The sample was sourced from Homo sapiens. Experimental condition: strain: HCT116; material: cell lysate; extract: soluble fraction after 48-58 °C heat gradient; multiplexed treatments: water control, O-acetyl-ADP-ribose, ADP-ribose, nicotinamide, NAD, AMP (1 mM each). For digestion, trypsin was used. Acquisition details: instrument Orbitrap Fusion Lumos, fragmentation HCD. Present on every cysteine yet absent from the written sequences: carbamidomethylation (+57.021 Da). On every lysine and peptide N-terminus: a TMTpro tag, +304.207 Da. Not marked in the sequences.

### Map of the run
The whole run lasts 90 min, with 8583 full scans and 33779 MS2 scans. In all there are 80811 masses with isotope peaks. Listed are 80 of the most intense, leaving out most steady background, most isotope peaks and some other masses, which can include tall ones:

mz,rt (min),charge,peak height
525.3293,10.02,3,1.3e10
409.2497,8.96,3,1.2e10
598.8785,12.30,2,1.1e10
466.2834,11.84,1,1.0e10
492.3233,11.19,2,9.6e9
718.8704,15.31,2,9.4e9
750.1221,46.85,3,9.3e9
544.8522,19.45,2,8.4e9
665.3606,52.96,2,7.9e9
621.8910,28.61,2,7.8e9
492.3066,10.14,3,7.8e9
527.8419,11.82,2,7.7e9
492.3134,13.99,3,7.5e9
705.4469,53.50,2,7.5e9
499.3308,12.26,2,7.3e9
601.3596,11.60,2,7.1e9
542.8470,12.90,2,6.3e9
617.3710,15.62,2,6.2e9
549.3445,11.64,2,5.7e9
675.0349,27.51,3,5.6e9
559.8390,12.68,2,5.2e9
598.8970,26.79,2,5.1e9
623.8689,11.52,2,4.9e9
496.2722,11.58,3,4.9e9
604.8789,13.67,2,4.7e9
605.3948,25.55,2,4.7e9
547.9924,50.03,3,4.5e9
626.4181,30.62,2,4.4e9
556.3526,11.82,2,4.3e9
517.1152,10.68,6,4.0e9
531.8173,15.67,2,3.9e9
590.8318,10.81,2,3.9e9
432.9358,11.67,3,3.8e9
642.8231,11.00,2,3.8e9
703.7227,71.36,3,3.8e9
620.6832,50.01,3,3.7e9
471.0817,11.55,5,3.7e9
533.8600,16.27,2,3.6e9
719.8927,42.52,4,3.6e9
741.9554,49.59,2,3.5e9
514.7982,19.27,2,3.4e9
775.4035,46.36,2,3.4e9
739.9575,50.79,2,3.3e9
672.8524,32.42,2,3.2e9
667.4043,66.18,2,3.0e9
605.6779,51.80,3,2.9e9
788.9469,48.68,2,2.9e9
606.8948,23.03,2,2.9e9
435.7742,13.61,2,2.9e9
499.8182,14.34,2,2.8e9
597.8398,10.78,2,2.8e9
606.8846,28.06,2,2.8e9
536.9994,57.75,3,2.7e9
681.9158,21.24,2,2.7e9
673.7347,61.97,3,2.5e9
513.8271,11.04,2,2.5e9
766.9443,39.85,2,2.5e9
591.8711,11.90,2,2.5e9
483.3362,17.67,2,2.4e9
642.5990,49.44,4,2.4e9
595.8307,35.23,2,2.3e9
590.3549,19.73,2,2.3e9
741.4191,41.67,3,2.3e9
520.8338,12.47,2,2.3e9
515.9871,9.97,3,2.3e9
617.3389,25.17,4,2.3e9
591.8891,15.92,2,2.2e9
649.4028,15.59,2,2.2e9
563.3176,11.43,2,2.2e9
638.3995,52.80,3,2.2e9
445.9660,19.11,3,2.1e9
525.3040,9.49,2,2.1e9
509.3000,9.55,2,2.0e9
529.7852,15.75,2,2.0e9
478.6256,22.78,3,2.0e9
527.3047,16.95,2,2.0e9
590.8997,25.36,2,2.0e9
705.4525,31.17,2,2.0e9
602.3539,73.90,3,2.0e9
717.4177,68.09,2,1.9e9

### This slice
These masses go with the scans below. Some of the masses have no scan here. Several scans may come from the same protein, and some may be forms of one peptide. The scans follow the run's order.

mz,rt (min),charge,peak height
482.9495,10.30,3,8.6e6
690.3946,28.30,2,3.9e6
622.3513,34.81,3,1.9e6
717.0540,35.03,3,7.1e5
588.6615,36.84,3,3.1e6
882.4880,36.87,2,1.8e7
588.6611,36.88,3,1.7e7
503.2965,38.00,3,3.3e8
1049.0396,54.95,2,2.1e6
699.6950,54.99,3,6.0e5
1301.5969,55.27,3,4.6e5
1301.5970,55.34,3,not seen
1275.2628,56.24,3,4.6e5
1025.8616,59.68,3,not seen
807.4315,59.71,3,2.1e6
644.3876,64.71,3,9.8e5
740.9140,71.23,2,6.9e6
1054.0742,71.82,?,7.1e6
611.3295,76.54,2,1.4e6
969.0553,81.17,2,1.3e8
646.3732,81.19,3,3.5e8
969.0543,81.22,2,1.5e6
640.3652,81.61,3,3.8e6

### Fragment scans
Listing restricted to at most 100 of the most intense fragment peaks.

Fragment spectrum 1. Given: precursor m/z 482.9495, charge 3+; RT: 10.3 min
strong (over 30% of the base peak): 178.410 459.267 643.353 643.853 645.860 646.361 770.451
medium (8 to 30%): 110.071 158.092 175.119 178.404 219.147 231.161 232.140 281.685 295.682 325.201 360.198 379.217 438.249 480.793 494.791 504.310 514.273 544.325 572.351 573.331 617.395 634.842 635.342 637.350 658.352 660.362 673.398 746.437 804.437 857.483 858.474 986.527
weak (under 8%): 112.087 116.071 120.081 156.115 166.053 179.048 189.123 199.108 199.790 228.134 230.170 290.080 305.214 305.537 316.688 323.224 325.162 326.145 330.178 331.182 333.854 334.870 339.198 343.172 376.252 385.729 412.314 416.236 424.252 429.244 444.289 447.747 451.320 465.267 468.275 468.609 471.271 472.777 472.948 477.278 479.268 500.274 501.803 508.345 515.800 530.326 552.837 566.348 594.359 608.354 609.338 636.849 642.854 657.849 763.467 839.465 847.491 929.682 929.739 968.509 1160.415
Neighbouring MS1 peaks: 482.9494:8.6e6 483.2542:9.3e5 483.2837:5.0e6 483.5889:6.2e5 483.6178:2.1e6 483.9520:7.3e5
Peak identities: y1 +R (175.119), y2 +G (232.140), y3 +Q (360.198), y4 +V (459.267), y5 +I (572.351), y6 +T (673.398), y7 +P (770.451), y7 2+ (385.729), y8 +S (857.483), y8 2+ (429.244), y9 +E (986.527), b1 2+ +R (231.161), b2 2+ +E (295.682), b3 2+ +S (339.198), b5 2+ +PT (438.249), b6 2+ +I (494.791), b7 2+ +V (544.325), b8 2+ +Q (608.354), y1-NH3 (158.092), y3-NH3 (343.172), y8-H2O (839.465), y9-H2O (968.509), b2-NH3 (573.331), b3-NH3 (660.362), p-NH3 3+ (477.278), imm R-NH3 (112.087), whole tag (305.214)
Sequence: RESPTIVQGR
Probability correct: 99%
Competing matches: n/a

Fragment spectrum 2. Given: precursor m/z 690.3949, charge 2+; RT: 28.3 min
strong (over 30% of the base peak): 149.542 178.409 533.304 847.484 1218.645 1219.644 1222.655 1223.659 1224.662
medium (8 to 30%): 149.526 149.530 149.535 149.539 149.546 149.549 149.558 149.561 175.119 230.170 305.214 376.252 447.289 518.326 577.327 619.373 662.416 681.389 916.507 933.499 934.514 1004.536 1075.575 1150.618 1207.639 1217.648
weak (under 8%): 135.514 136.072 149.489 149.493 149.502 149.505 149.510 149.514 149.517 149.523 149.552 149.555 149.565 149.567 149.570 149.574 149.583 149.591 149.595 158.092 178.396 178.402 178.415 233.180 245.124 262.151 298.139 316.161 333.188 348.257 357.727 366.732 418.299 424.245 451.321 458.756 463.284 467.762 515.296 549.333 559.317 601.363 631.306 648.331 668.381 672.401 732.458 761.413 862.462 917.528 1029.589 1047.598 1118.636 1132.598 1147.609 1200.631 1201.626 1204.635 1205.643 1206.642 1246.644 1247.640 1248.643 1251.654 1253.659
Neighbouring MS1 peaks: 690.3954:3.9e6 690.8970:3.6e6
Peak identities: y1 +R (175.119), y2 +S (262.151), y3 +A (333.188), y5 +SL (533.304), y6 +D (648.331), y7 +I (761.413), y8 +T (862.462), y9 +A (933.499), y10 +A (1004.536), b1 +A (376.252), b2 +A (447.289), b3 +A (518.326), b4 +T (619.373), b5 +I (732.458), b6 +D (847.484), b7 +S (934.514), b8 +L (1047.598), b9 +A (1118.636), y1-NH3 (158.092), y2-NH3 (245.124), y3-NH3 (316.161), y5-H2O (515.296), y6-NH3 (631.306), b4-H2O (601.363), b7-H2O (916.507), b8-H2O (1029.589), a1 (348.257), p-H2O 2+ (681.389), whole tag (305.214)
Sequence: AAATIDSLASR
Probability correct: 99%
Competing matches: n/a

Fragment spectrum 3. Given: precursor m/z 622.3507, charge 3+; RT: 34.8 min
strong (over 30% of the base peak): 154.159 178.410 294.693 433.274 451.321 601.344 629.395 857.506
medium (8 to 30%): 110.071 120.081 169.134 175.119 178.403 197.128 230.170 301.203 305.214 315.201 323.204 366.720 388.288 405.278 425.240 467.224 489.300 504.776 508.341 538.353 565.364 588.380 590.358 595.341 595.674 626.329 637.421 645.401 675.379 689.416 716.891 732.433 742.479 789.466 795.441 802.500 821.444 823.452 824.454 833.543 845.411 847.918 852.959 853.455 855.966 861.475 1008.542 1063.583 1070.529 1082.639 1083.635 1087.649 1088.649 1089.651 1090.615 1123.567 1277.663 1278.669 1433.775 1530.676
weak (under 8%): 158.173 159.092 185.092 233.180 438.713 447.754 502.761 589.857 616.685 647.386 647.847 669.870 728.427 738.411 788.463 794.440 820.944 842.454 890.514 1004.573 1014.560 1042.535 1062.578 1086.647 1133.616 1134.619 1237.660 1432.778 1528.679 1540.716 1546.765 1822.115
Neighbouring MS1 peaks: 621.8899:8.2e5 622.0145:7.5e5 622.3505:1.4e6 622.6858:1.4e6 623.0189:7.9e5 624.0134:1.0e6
Peak identities: y1 +K (451.321), y2 +H (588.380), y2 2+ (294.693), y3 +G (645.401), y3 2+ (323.204), y4 +S (732.433), y4 2+ (366.720), y5 +E (861.475), y6 +F (1008.542), y6 2+ (504.776), y7 +D (1123.567), y10 +PVL (1432.778), y10 2+ (716.891), b1 +Q (433.274), b3 +PV (629.395), b4 +L (742.479), b5 +D (857.506), b6 +F (1004.573), b7 +E (1133.616), b9 +SG (1277.663), a1 (405.278), int PVLD (425.240), imm H (110.071), imm F (120.081), whole tag (305.214), b7 isotope (1134.619), b9 isotope (1278.669), y10 isotope (1433.775)
Sequence: QPVLDFESGHK
Probability correct: 99%
Competing matches: n/a

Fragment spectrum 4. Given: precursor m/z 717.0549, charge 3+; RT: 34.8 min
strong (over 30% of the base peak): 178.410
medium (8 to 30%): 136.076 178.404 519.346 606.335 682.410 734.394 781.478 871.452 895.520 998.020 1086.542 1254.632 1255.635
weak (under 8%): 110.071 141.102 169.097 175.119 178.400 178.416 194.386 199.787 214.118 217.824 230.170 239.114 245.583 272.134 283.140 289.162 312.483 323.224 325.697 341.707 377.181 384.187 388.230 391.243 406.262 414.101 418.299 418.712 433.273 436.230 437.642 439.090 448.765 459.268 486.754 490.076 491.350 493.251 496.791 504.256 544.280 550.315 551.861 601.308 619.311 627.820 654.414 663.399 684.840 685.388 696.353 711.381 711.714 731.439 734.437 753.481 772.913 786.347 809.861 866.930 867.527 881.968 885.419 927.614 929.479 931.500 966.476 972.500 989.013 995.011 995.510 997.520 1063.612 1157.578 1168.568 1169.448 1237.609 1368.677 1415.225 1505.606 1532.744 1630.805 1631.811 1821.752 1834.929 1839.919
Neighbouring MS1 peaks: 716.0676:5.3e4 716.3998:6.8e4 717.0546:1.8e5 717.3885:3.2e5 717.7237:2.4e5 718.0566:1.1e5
Peak identities: y1 +R (175.119), y3 +GG (289.162), y4 +V (388.230), y5 +A (459.268), y6 +F (606.335), y7 +Q (734.394), y8 +H (871.452), y8 2+ (436.230), y9 +T (972.500), y9 2+ (486.754), y10 +N (1086.542), y11 +A (1157.578), y12 +P (1254.632), y12 2+ (627.820), y13 +N (1368.677), y13 2+ (684.840), y15 +YV (1630.805), b1 +T (406.262), b2 +I (519.346), b3 +Y (682.410), b4 +V (781.478), b5 +N (895.520), b7 +PA (1063.612), y3-NH3 (272.134), y12-NH3 (1237.609), y12-NH3 2+ (619.311), a2 (491.350), a3 (654.414), a4 (753.481), a5 (867.527), p-NH3 3+ (711.381), int PA-CO (141.102), int PA (169.097), int VN (214.118), int TH (239.114), int NPA (283.140), int YVN (377.181), int PANT (384.187), imm H (110.071), imm Y (136.076), y12 isotope (1255.635), y15 isotope (1631.811)
Sequence: TIYVNPANTHQFAVGGR
Probability correct: 99%
Competing matches: n/a

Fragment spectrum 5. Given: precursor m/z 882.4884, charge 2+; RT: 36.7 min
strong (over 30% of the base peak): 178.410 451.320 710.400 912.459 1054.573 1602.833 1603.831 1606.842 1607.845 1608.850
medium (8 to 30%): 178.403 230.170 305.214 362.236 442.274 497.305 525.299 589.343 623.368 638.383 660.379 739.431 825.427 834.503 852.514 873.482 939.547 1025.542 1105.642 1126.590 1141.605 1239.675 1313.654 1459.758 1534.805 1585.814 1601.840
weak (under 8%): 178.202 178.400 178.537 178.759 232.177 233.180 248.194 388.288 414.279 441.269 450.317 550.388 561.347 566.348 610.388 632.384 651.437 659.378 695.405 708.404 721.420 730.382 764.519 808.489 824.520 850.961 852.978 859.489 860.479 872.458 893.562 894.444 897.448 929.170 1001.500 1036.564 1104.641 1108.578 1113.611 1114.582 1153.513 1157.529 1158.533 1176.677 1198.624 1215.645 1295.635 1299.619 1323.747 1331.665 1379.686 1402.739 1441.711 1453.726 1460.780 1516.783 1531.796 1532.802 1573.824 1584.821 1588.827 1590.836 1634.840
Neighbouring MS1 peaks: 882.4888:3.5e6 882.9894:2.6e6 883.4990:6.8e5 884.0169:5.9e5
Peak identities: y1 +K (451.320), y2 +D (566.348), y3 +G (623.368), y4 +S (710.400), y5 +D (825.427), y6 +S (912.459), y7 +L (1025.542), y8 +T (1126.590), y9 +L (1239.675), y10 +Y (1402.739), b1 +G (362.236), b2 +Y (525.299), b3 +L (638.383), b4 +T (739.431), b5 +L (852.514), b6 +S (939.547), b7 +D (1054.573), b8 +S (1141.605), b9 +G (1198.624), b10 +D (1313.654), y6-H2O (894.444), y8-H2O (1108.578), b4-H2O (721.420), b5-H2O (834.503), b7-H2O (1036.564), b10-H2O (1295.635), a2 (497.305), a3 (610.388), a5 (824.520), a8 (1113.611), p-H2O 2+ (873.482), whole tag (305.214)
Sequence: GYLTLSDSGDK
Probability correct: 99%
Competing matches: n/a

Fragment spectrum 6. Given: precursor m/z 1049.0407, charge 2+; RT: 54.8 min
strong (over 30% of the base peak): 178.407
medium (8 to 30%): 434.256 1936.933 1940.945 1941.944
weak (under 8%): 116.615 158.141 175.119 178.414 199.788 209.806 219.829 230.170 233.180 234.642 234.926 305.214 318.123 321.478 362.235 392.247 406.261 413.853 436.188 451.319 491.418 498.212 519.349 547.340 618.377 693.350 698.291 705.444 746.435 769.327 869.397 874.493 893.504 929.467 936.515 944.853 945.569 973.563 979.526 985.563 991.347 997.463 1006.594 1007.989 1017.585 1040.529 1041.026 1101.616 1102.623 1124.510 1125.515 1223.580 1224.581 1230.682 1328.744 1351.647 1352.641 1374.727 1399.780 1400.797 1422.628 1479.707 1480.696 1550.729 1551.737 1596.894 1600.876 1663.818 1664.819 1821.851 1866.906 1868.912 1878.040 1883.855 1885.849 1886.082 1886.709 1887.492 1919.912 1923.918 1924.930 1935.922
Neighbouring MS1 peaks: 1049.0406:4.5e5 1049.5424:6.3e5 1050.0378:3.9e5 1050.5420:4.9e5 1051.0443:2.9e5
Peak identities: y1 +R (175.119), y3 +YC (498.212), y5 +AE (698.291), y6 +A (769.327), y9 +QQV (1124.510), y10 +V (1223.580), y11 +Q (1351.647), y12 +Q (1479.707), y13 +A (1550.729), y14 +L (1663.818), b1 +E (434.256), b2 +L (547.340), b3 +A (618.377), b4 +Q (746.435), b5 +Q (874.493), b6 +V (973.563), b7 +Q (1101.616), b9 +QV (1328.744), b10 +A (1399.780), y2-NH3 (318.123), a1 (406.261), a2 (519.349), a6 (945.569), p-NH3 2+ (1040.529), whole tag (305.214), p-NH3 2+ isotope (1041.026), b7 isotope (1102.623), y10 isotope (1224.581), y13 isotope (1551.737), y14 isotope (1664.819)
Sequence: ELAQQVQQVAAEYCR
Probability correct: 99%
Competing matches: n/a

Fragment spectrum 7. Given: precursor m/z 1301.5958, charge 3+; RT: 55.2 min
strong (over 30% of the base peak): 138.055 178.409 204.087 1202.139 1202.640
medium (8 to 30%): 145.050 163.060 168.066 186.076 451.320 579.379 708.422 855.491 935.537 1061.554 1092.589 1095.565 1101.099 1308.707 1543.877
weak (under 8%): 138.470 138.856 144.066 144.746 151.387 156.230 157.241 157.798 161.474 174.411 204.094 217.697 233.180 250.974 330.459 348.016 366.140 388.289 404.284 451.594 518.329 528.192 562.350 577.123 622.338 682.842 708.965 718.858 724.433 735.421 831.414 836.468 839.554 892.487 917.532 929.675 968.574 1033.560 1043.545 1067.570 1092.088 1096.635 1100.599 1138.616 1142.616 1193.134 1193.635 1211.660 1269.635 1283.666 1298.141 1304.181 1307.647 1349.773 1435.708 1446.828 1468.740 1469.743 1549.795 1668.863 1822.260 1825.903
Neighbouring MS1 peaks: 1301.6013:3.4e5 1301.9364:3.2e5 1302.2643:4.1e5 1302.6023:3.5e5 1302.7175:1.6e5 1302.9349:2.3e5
Peak identities: y1 +K (451.320), y2 +Q (579.379), y3 +E (708.422), y4 +F (855.491), y5 +L (968.574), y7 +GA (1096.635), y8 +D (1211.660), y9 +P (1308.707), y10 +C (1468.740), y12 +TV (1668.863), b5 (892.487), y2-NH3 (562.350), y11-H2O (1549.795), oxonium HexNAc fragment (138.055), oxonium HexNAc fragment (144.066), oxonium HexNAc-2H2O (168.066), oxonium HexNAc-H2O (186.076), oxonium HexNAc (204.087), oxonium HexHexNAc (366.140), oxonium Hex2HexNAc (528.192), Y0 2+ (1100.599), Y1 2+ (1202.139), Y0 2+ isotope (1101.099), Y1 2+ isotope (1202.640), y10 isotope (1469.743)
Sequence: N[+1702.5813]LTVCPDGALFEQK
Probability correct: 90%
Competing matches: n/a

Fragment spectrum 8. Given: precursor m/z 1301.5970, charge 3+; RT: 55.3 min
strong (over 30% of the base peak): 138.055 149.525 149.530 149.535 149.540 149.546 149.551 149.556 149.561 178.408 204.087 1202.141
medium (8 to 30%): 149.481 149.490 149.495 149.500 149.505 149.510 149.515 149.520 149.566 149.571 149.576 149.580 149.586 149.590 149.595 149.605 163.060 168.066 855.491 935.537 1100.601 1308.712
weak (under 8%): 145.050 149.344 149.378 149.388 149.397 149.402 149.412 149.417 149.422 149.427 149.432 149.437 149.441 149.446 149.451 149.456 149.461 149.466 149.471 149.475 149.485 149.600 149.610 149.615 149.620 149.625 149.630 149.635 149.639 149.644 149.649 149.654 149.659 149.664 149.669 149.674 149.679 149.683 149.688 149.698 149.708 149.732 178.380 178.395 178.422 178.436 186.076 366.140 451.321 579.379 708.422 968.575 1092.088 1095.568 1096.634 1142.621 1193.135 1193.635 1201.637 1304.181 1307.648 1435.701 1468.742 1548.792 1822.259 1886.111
Peak identities: y1 +K (451.321), y2 +Q (579.379), y3 +E (708.422), y4 +F (855.491), y5 +L (968.575), y7 +GA (1096.634), y9 +PD (1308.712), y10 +C (1468.742), oxonium HexNAc fragment (138.055), oxonium HexNAc-2H2O (168.066), oxonium HexNAc-H2O (186.076), oxonium HexNAc (204.087), oxonium HexHexNAc (366.140), Y0 2+ (1100.601), Y1 2+ (1202.141)
Sequence: N[+1702.5813]LTVCPDGALFEQK
Probability correct: 90%
Competing matches: n/a

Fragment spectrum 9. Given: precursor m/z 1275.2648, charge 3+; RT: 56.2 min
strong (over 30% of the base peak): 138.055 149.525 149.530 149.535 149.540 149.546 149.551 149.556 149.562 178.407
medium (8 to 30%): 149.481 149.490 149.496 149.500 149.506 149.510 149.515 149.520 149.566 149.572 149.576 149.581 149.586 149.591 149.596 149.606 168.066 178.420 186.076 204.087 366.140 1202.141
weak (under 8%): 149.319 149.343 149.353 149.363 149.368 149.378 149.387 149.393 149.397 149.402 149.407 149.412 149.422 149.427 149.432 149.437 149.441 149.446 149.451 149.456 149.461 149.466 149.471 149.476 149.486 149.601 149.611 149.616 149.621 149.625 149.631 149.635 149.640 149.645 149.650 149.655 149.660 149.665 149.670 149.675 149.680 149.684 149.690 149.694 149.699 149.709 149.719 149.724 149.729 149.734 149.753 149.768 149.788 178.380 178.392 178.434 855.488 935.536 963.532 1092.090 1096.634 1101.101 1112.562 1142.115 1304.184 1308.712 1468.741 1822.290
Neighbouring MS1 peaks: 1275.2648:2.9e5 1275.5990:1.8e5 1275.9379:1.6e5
Peak identities: no ion series assigned
Sequence: unassigned

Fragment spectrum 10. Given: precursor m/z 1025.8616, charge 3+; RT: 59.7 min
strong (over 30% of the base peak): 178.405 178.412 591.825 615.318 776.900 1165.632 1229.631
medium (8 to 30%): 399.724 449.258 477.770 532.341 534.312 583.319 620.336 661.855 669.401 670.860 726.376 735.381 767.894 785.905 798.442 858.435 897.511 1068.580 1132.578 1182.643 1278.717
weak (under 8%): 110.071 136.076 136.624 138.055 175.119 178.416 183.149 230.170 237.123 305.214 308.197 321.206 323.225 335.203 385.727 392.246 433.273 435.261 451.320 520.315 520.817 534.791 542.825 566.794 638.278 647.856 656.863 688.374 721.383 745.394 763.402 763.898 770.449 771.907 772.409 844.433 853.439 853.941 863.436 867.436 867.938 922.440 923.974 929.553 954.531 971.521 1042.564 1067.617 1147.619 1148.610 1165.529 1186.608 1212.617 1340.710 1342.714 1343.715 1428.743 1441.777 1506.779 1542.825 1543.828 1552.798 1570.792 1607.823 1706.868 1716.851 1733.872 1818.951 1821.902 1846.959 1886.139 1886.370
Peak identities: y1 +R (175.119), y6 (688.374), y8 +SM[+15.9949] (922.440), y10 +PL (1132.578), y10 2+ (566.794), y11 +P (1229.631), y11 2+ (615.318), y12 +L (1342.714), b1 +Q (433.273), b2 +V (532.341), b3 +H (669.401), b3 2+ (335.203), b4 +E (798.442), b4 2+ (399.724), b5 +V (897.511), b5 2+ (449.258), b6 +G (954.531), b6 2+ (477.770), b7 +L (1067.617), b7 2+ (534.312), b8 +D (1182.643), b8 2+ (591.825), b9 2+ +G (620.336), b10 +T (1340.710), b10 2+ (670.860), b11 2+ +E (735.381), b12 +T (1570.792), b12 2+ (785.905), b13 +Y (1733.872), b13 2+ (867.436), b14 +L (1846.959), b14 2+ (923.974), y9-CH4SO (971.521), y10-CH4SO (1068.580), y10-CH4SO 2+ (534.791), y11-CH4SO (1165.632), y11-CH4SO 2+ (583.319), y12-CH4SO (1278.717), y13-CH4SO (1441.777), y14-CH4SO (1542.825), b10-H2O 2+ (661.855), b11-H2O 2+ (726.376), b12-H2O (1552.798), b12-H2O 2+ (776.900), b13-NH3 (1716.851), b13-H2O 2+ (858.435), a4 (770.449), a14 (1818.951), int LPP (308.197), imm H (110.071), imm Y (136.076), whole tag (305.214), b13 2+ isotope (867.938), y12 isotope (1343.715), y14-CH4SO isotope (1543.828)
Sequence: QVHEVGLDGTETYLPPLSM[+15.9949]SQNLAR
Probability correct: 99%
Competing matches: n/a

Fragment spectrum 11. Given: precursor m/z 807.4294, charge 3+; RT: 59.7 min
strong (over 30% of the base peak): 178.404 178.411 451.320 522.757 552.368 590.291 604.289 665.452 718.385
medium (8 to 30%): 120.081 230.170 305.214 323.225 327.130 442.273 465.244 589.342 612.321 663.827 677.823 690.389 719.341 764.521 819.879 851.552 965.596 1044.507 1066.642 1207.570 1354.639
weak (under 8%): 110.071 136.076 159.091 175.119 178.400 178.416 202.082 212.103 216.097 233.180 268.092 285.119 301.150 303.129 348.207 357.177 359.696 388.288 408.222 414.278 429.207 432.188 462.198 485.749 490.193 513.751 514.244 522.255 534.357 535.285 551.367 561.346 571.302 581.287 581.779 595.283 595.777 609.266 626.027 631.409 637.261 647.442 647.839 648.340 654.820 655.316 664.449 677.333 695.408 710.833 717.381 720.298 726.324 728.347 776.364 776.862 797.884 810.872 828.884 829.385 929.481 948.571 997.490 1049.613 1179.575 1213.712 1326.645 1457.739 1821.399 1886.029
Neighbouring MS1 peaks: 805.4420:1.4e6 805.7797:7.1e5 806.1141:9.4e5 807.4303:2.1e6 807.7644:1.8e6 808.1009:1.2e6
Peak identities: y1 +K (451.320), y2 +T (552.368), y3 +L (665.452), y4 +V (764.521), y5 +S (851.552), y6 +N (965.596), y7 +T (1066.642), y8 +F (1213.712), b1 +H (442.273), b2 +F (589.342), b3 +E (718.385), b3 2+ (359.696), b4 2+ +P (408.222), b5 +N (929.481), b5 2+ (465.244), b6 +D (1044.507), b6 2+ (522.757), b7 +Y (1207.570), b7 2+ (604.289), b8 +F (1354.639), b8 2+ (677.823), b9 2+ +T (728.347), b11 2+ +NS (828.884), y2-H2O (534.357), y3-H2O (647.442), y6-NH3 (948.571), y7-NH3 (1049.613), b6-H2O 2+ (513.751), b6-NH3 2+ (514.244), b7-H2O 2+ (595.283), b7-NH3 2+ (595.777), b9-H2O 2+ (719.341), b10-H2O 2+ (776.364), b10-NH3 2+ (776.862), b11-H2O 2+ (819.879), a1 (414.278), a2 (561.346), a3 (690.389), a7 (1179.575), a8 (1326.645), int NS (202.082), int PN (212.103), int TN (216.097), int TNS-H2O (285.119), int NSV (301.150), int TNS (303.129), int PND (327.130), int PNDY (490.193), int PNDYF (637.261), imm H (110.071), imm F (120.081), imm Y (136.076), whole tag (305.214), b11 2+ isotope (829.385)
Sequence: HFEPNDYFTNSVLTK
Probability correct: 99%
Competing matches: n/a

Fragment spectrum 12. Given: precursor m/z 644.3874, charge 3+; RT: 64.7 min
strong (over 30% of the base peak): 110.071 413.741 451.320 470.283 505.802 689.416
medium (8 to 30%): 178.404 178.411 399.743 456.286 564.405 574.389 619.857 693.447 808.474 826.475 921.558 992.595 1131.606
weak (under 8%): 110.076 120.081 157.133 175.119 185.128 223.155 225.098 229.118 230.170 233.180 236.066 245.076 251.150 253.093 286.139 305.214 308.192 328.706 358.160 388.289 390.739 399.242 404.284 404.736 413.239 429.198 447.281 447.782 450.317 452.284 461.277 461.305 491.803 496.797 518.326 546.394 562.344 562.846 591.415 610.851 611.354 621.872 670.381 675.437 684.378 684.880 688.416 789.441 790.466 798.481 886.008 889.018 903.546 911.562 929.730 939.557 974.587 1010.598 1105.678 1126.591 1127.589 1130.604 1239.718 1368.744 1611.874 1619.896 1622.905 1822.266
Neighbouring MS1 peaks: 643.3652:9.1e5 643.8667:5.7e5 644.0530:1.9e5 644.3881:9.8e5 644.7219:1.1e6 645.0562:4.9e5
Peak identities: y1 +K (451.320), y2 +I (564.405), y3 +E (693.447), y4 +D (808.474), y4 2+ (404.736), y5 +L (921.558), y6 +A (992.595), y6 2+ (496.797), y7 +L (1105.678), y8 2+ +H (621.872), b1 +V (404.284), b2 +G (461.305), b3 +I (574.389), b4 +D (689.416), b5 +H (826.475), b5 2+ (413.741), b6 +L (939.557), b6 2+ (470.283), b7 +A (1010.598), b7 2+ (505.802), b8 2+ +L (562.344), b9 2+ +D (619.857), b10 2+ +E (684.378), y3-H2O (675.437), y4-H2O (790.466), y5-H2O (903.546), y6-H2O (974.587), y9-H2O 2+ (670.381), b9-H2O 2+ (610.851), a3 (546.394), a5 (798.481), a6 (911.562), int LA-CO (157.133), int LA (185.128), int HL-CO (223.155), int DH-CO (225.098), int ID (229.118), int DE (245.076), int HL (251.150), int DH (253.093), int GID (286.139), int LDE (358.160), int LALD (413.239), int ALDE (429.198), imm H (110.071), whole tag (305.214), b8 2+ isotope (562.846), b9-H2O 2+ isotope (611.354), b10 2+ isotope (684.880)
Sequence: VGIDHLALDEIK
Probability correct: 99%
Competing matches: n/a

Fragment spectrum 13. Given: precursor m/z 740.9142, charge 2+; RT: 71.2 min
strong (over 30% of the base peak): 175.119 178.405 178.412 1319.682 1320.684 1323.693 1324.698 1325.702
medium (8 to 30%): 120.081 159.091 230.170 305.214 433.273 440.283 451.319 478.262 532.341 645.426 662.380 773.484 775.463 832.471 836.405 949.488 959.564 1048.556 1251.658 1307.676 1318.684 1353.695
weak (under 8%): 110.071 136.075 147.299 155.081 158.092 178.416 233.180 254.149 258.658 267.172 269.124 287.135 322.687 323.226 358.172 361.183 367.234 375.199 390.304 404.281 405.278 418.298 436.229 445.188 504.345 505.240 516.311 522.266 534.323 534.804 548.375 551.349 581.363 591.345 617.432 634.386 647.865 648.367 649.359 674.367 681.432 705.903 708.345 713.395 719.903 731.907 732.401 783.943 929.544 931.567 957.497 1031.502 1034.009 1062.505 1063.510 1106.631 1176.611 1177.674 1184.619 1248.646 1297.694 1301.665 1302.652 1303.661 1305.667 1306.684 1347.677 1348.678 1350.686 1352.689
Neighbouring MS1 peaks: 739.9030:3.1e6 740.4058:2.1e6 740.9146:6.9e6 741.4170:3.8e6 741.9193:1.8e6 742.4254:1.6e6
Peak identities: y1 +R (175.119), y3 +AE (375.199), y4 +F (522.266), y5 +W (708.345), y6 +Q (836.405), y7 +L (949.488), y8 +V (1048.556), b1 +Q (433.273), b2 +V (532.341), b3 +L (645.426), b4 +Q (773.484), b5 +W (959.564), b6 +F (1106.631), b7 +A (1177.674), y1-NH3 (158.092), y2-NH3 (287.135), y3-NH3 (358.172), y4-NH3 (505.240), a1 (405.278), a2 (504.345), a3 (617.432), a5 (931.567), p-H2O 2+ (731.907), p-NH3 2+ (732.401), imm F (120.081), imm W (159.091), whole tag (305.214)
Sequence: QVLQWFAER
Probability correct: 99%
Competing matches: n/a

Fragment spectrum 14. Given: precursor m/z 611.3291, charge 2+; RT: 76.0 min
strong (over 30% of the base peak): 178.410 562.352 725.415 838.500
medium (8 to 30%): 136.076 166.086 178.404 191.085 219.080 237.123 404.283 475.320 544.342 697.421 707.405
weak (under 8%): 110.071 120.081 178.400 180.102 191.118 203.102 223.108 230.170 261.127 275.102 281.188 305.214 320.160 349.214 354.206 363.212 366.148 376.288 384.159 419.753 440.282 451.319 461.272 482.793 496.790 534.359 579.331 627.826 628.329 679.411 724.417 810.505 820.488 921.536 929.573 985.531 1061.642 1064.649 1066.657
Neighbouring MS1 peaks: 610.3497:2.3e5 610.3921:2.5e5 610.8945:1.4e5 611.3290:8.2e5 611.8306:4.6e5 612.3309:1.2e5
Peak identities: y1 +F (166.086), y2 +A (237.123), y3 +M[+15.9949] (384.159), b1 +V (404.283), b2 +A (475.320), b3 +S (562.352), b4 +Y (725.415), b5 +I (838.500), b6 +M[+15.9949] (985.531), y3-CH4SO (320.160), y3-H2O (366.148), b3-H2O (544.342), b4-H2O (707.405), b5-H2O (820.488), b6-CH4SO (921.536), a1 (376.288), a3 (534.359), a4 (697.421), a5 (810.505), p-CH4SO 2+ (579.331), int M[+15.9949]A-CO (191.085), int M[+15.9949]A (219.080), int IM[+15.9949] (261.127), imm F (120.081), imm Y (136.076), whole tag (305.214)
Sequence: VASYIM[+15.9949]AF
Probability correct: 99%
Competing matches: n/a

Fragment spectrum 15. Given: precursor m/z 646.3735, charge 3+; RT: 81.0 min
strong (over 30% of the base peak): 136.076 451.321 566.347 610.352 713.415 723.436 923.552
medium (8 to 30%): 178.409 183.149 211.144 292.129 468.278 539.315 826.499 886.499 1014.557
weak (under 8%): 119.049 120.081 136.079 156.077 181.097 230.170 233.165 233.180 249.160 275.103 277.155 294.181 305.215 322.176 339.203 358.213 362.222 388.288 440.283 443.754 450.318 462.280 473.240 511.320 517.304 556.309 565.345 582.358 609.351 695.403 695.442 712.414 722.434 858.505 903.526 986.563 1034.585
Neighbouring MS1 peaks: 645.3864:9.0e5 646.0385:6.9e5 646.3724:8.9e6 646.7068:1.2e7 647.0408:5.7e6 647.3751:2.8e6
Peak identities: y1 +K (451.321), y2 +D (566.347), y3 +F (713.415), y4 +L (826.499), y5 +P (923.552), y5 2+ (462.280), b1 +Y (468.278), b2 +A (539.315), b3 +A (610.352), b4 +L (723.436), b5 +Y (886.499), b6 +Q (1014.557), y3-H2O (695.403), y6-NH3 (1034.585), y6-H2O 2+ (517.304), a1 (440.283), a2 (511.320), a3 (582.358), a4 (695.442), a5 (858.505), a6 (986.563), int PL-CO (183.149), int PL (211.144), int LY-CO (249.160), int LY (277.155), int YQ (292.129), int QPL (339.203), int PLF (358.213), int PLFD (473.240), imm F (120.081), imm Y (136.076), whole tag (305.215)
Sequence: YAALYQPLFDK
Probability correct: 99%
Competing matches: n/a

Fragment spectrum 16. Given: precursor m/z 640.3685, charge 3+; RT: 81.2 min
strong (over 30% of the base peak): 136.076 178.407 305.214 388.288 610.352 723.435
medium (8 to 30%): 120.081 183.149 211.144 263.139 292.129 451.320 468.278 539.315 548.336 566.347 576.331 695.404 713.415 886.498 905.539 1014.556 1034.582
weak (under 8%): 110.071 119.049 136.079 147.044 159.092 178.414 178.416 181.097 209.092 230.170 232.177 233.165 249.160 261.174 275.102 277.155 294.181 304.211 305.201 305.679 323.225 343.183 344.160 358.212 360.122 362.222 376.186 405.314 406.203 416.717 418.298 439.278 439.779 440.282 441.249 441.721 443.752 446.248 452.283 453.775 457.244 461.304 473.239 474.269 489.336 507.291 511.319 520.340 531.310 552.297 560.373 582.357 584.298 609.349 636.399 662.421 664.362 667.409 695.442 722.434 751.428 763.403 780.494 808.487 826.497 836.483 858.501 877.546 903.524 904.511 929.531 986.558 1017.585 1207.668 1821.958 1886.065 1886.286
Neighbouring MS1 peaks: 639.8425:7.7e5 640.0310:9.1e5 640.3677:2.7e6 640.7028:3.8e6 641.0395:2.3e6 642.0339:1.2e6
Peak identities: no ion series assigned
Sequence: no confident match

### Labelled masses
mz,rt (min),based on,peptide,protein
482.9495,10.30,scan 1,RESPTIVQGR,HARS2
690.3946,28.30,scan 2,AAATIDSLASR,MED17
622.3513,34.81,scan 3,QPVLDFESGHK,DCAF8
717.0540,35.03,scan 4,TIYVNPANTHQFAVGGR,DCAF8
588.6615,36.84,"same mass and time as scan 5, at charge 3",GYLTLSDSGDK,CANT1
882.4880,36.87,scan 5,GYLTLSDSGDK,CANT1
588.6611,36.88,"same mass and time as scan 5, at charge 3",GYLTLSDSGDK,CANT1
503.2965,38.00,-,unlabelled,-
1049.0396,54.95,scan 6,ELAQQVQQVAAEYCR,DDX5
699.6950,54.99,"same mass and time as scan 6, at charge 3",ELAQQVQQVAAEYCR,DDX5
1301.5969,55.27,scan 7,N[+1702.5813]LTVCPDGALFEQK,ATP1B3
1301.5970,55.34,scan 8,N[+1702.5813]LTVCPDGALFEQK,ATP1B3
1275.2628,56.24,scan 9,unlabelled,-
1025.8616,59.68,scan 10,QVHEVGLDGTETYLPPLSM[+15.9949]SQNLAR,MED17
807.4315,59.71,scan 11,HFEPNDYFTNSVLTK,NAP1L4
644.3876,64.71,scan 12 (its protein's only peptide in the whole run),VGIDHLALDEIK,GRHPR (rests on one peptide)
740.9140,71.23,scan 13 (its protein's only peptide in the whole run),QVLQWFAER,EHD4 (rests on one peptide)
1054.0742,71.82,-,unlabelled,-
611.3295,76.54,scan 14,VASYIM[+15.9949]AF,CANT1
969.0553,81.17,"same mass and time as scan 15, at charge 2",YAALYQPLFDK,NAP1L4
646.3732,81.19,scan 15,YAALYQPLFDK,NAP1L4
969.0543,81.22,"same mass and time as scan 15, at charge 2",YAALYQPLFDK,NAP1L4
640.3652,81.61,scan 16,unlabelled,-

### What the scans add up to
- Scans 2 and 10: 2 peptides of Mediator of RNA polymerase II transcription subunit 17 (MED17, Q9NVC6). These scans cover residues 18-42 and 444-454 of its 651 residues.
- Scans 3 and 4: 2 peptides of DDB1- and CUL4-associated factor 8 (DCAF8, Q5TAQ9). These scans cover residues 226-236 and 336-352 of its 597 residues.
- Scans 5 and 14: 2 peptides of Soluble calcium-activated nucleotidase 1 (CANT1, Q8WVQ1). These scans cover residues 132-142 and 370-377 of its 401 residues.
- Scans 11 and 15: 2 peptides of Nucleosome assembly protein 1-like 4 (NAP1L4, Q99733). These scans cover residues 95-105 and 209-223 of its 375 residues.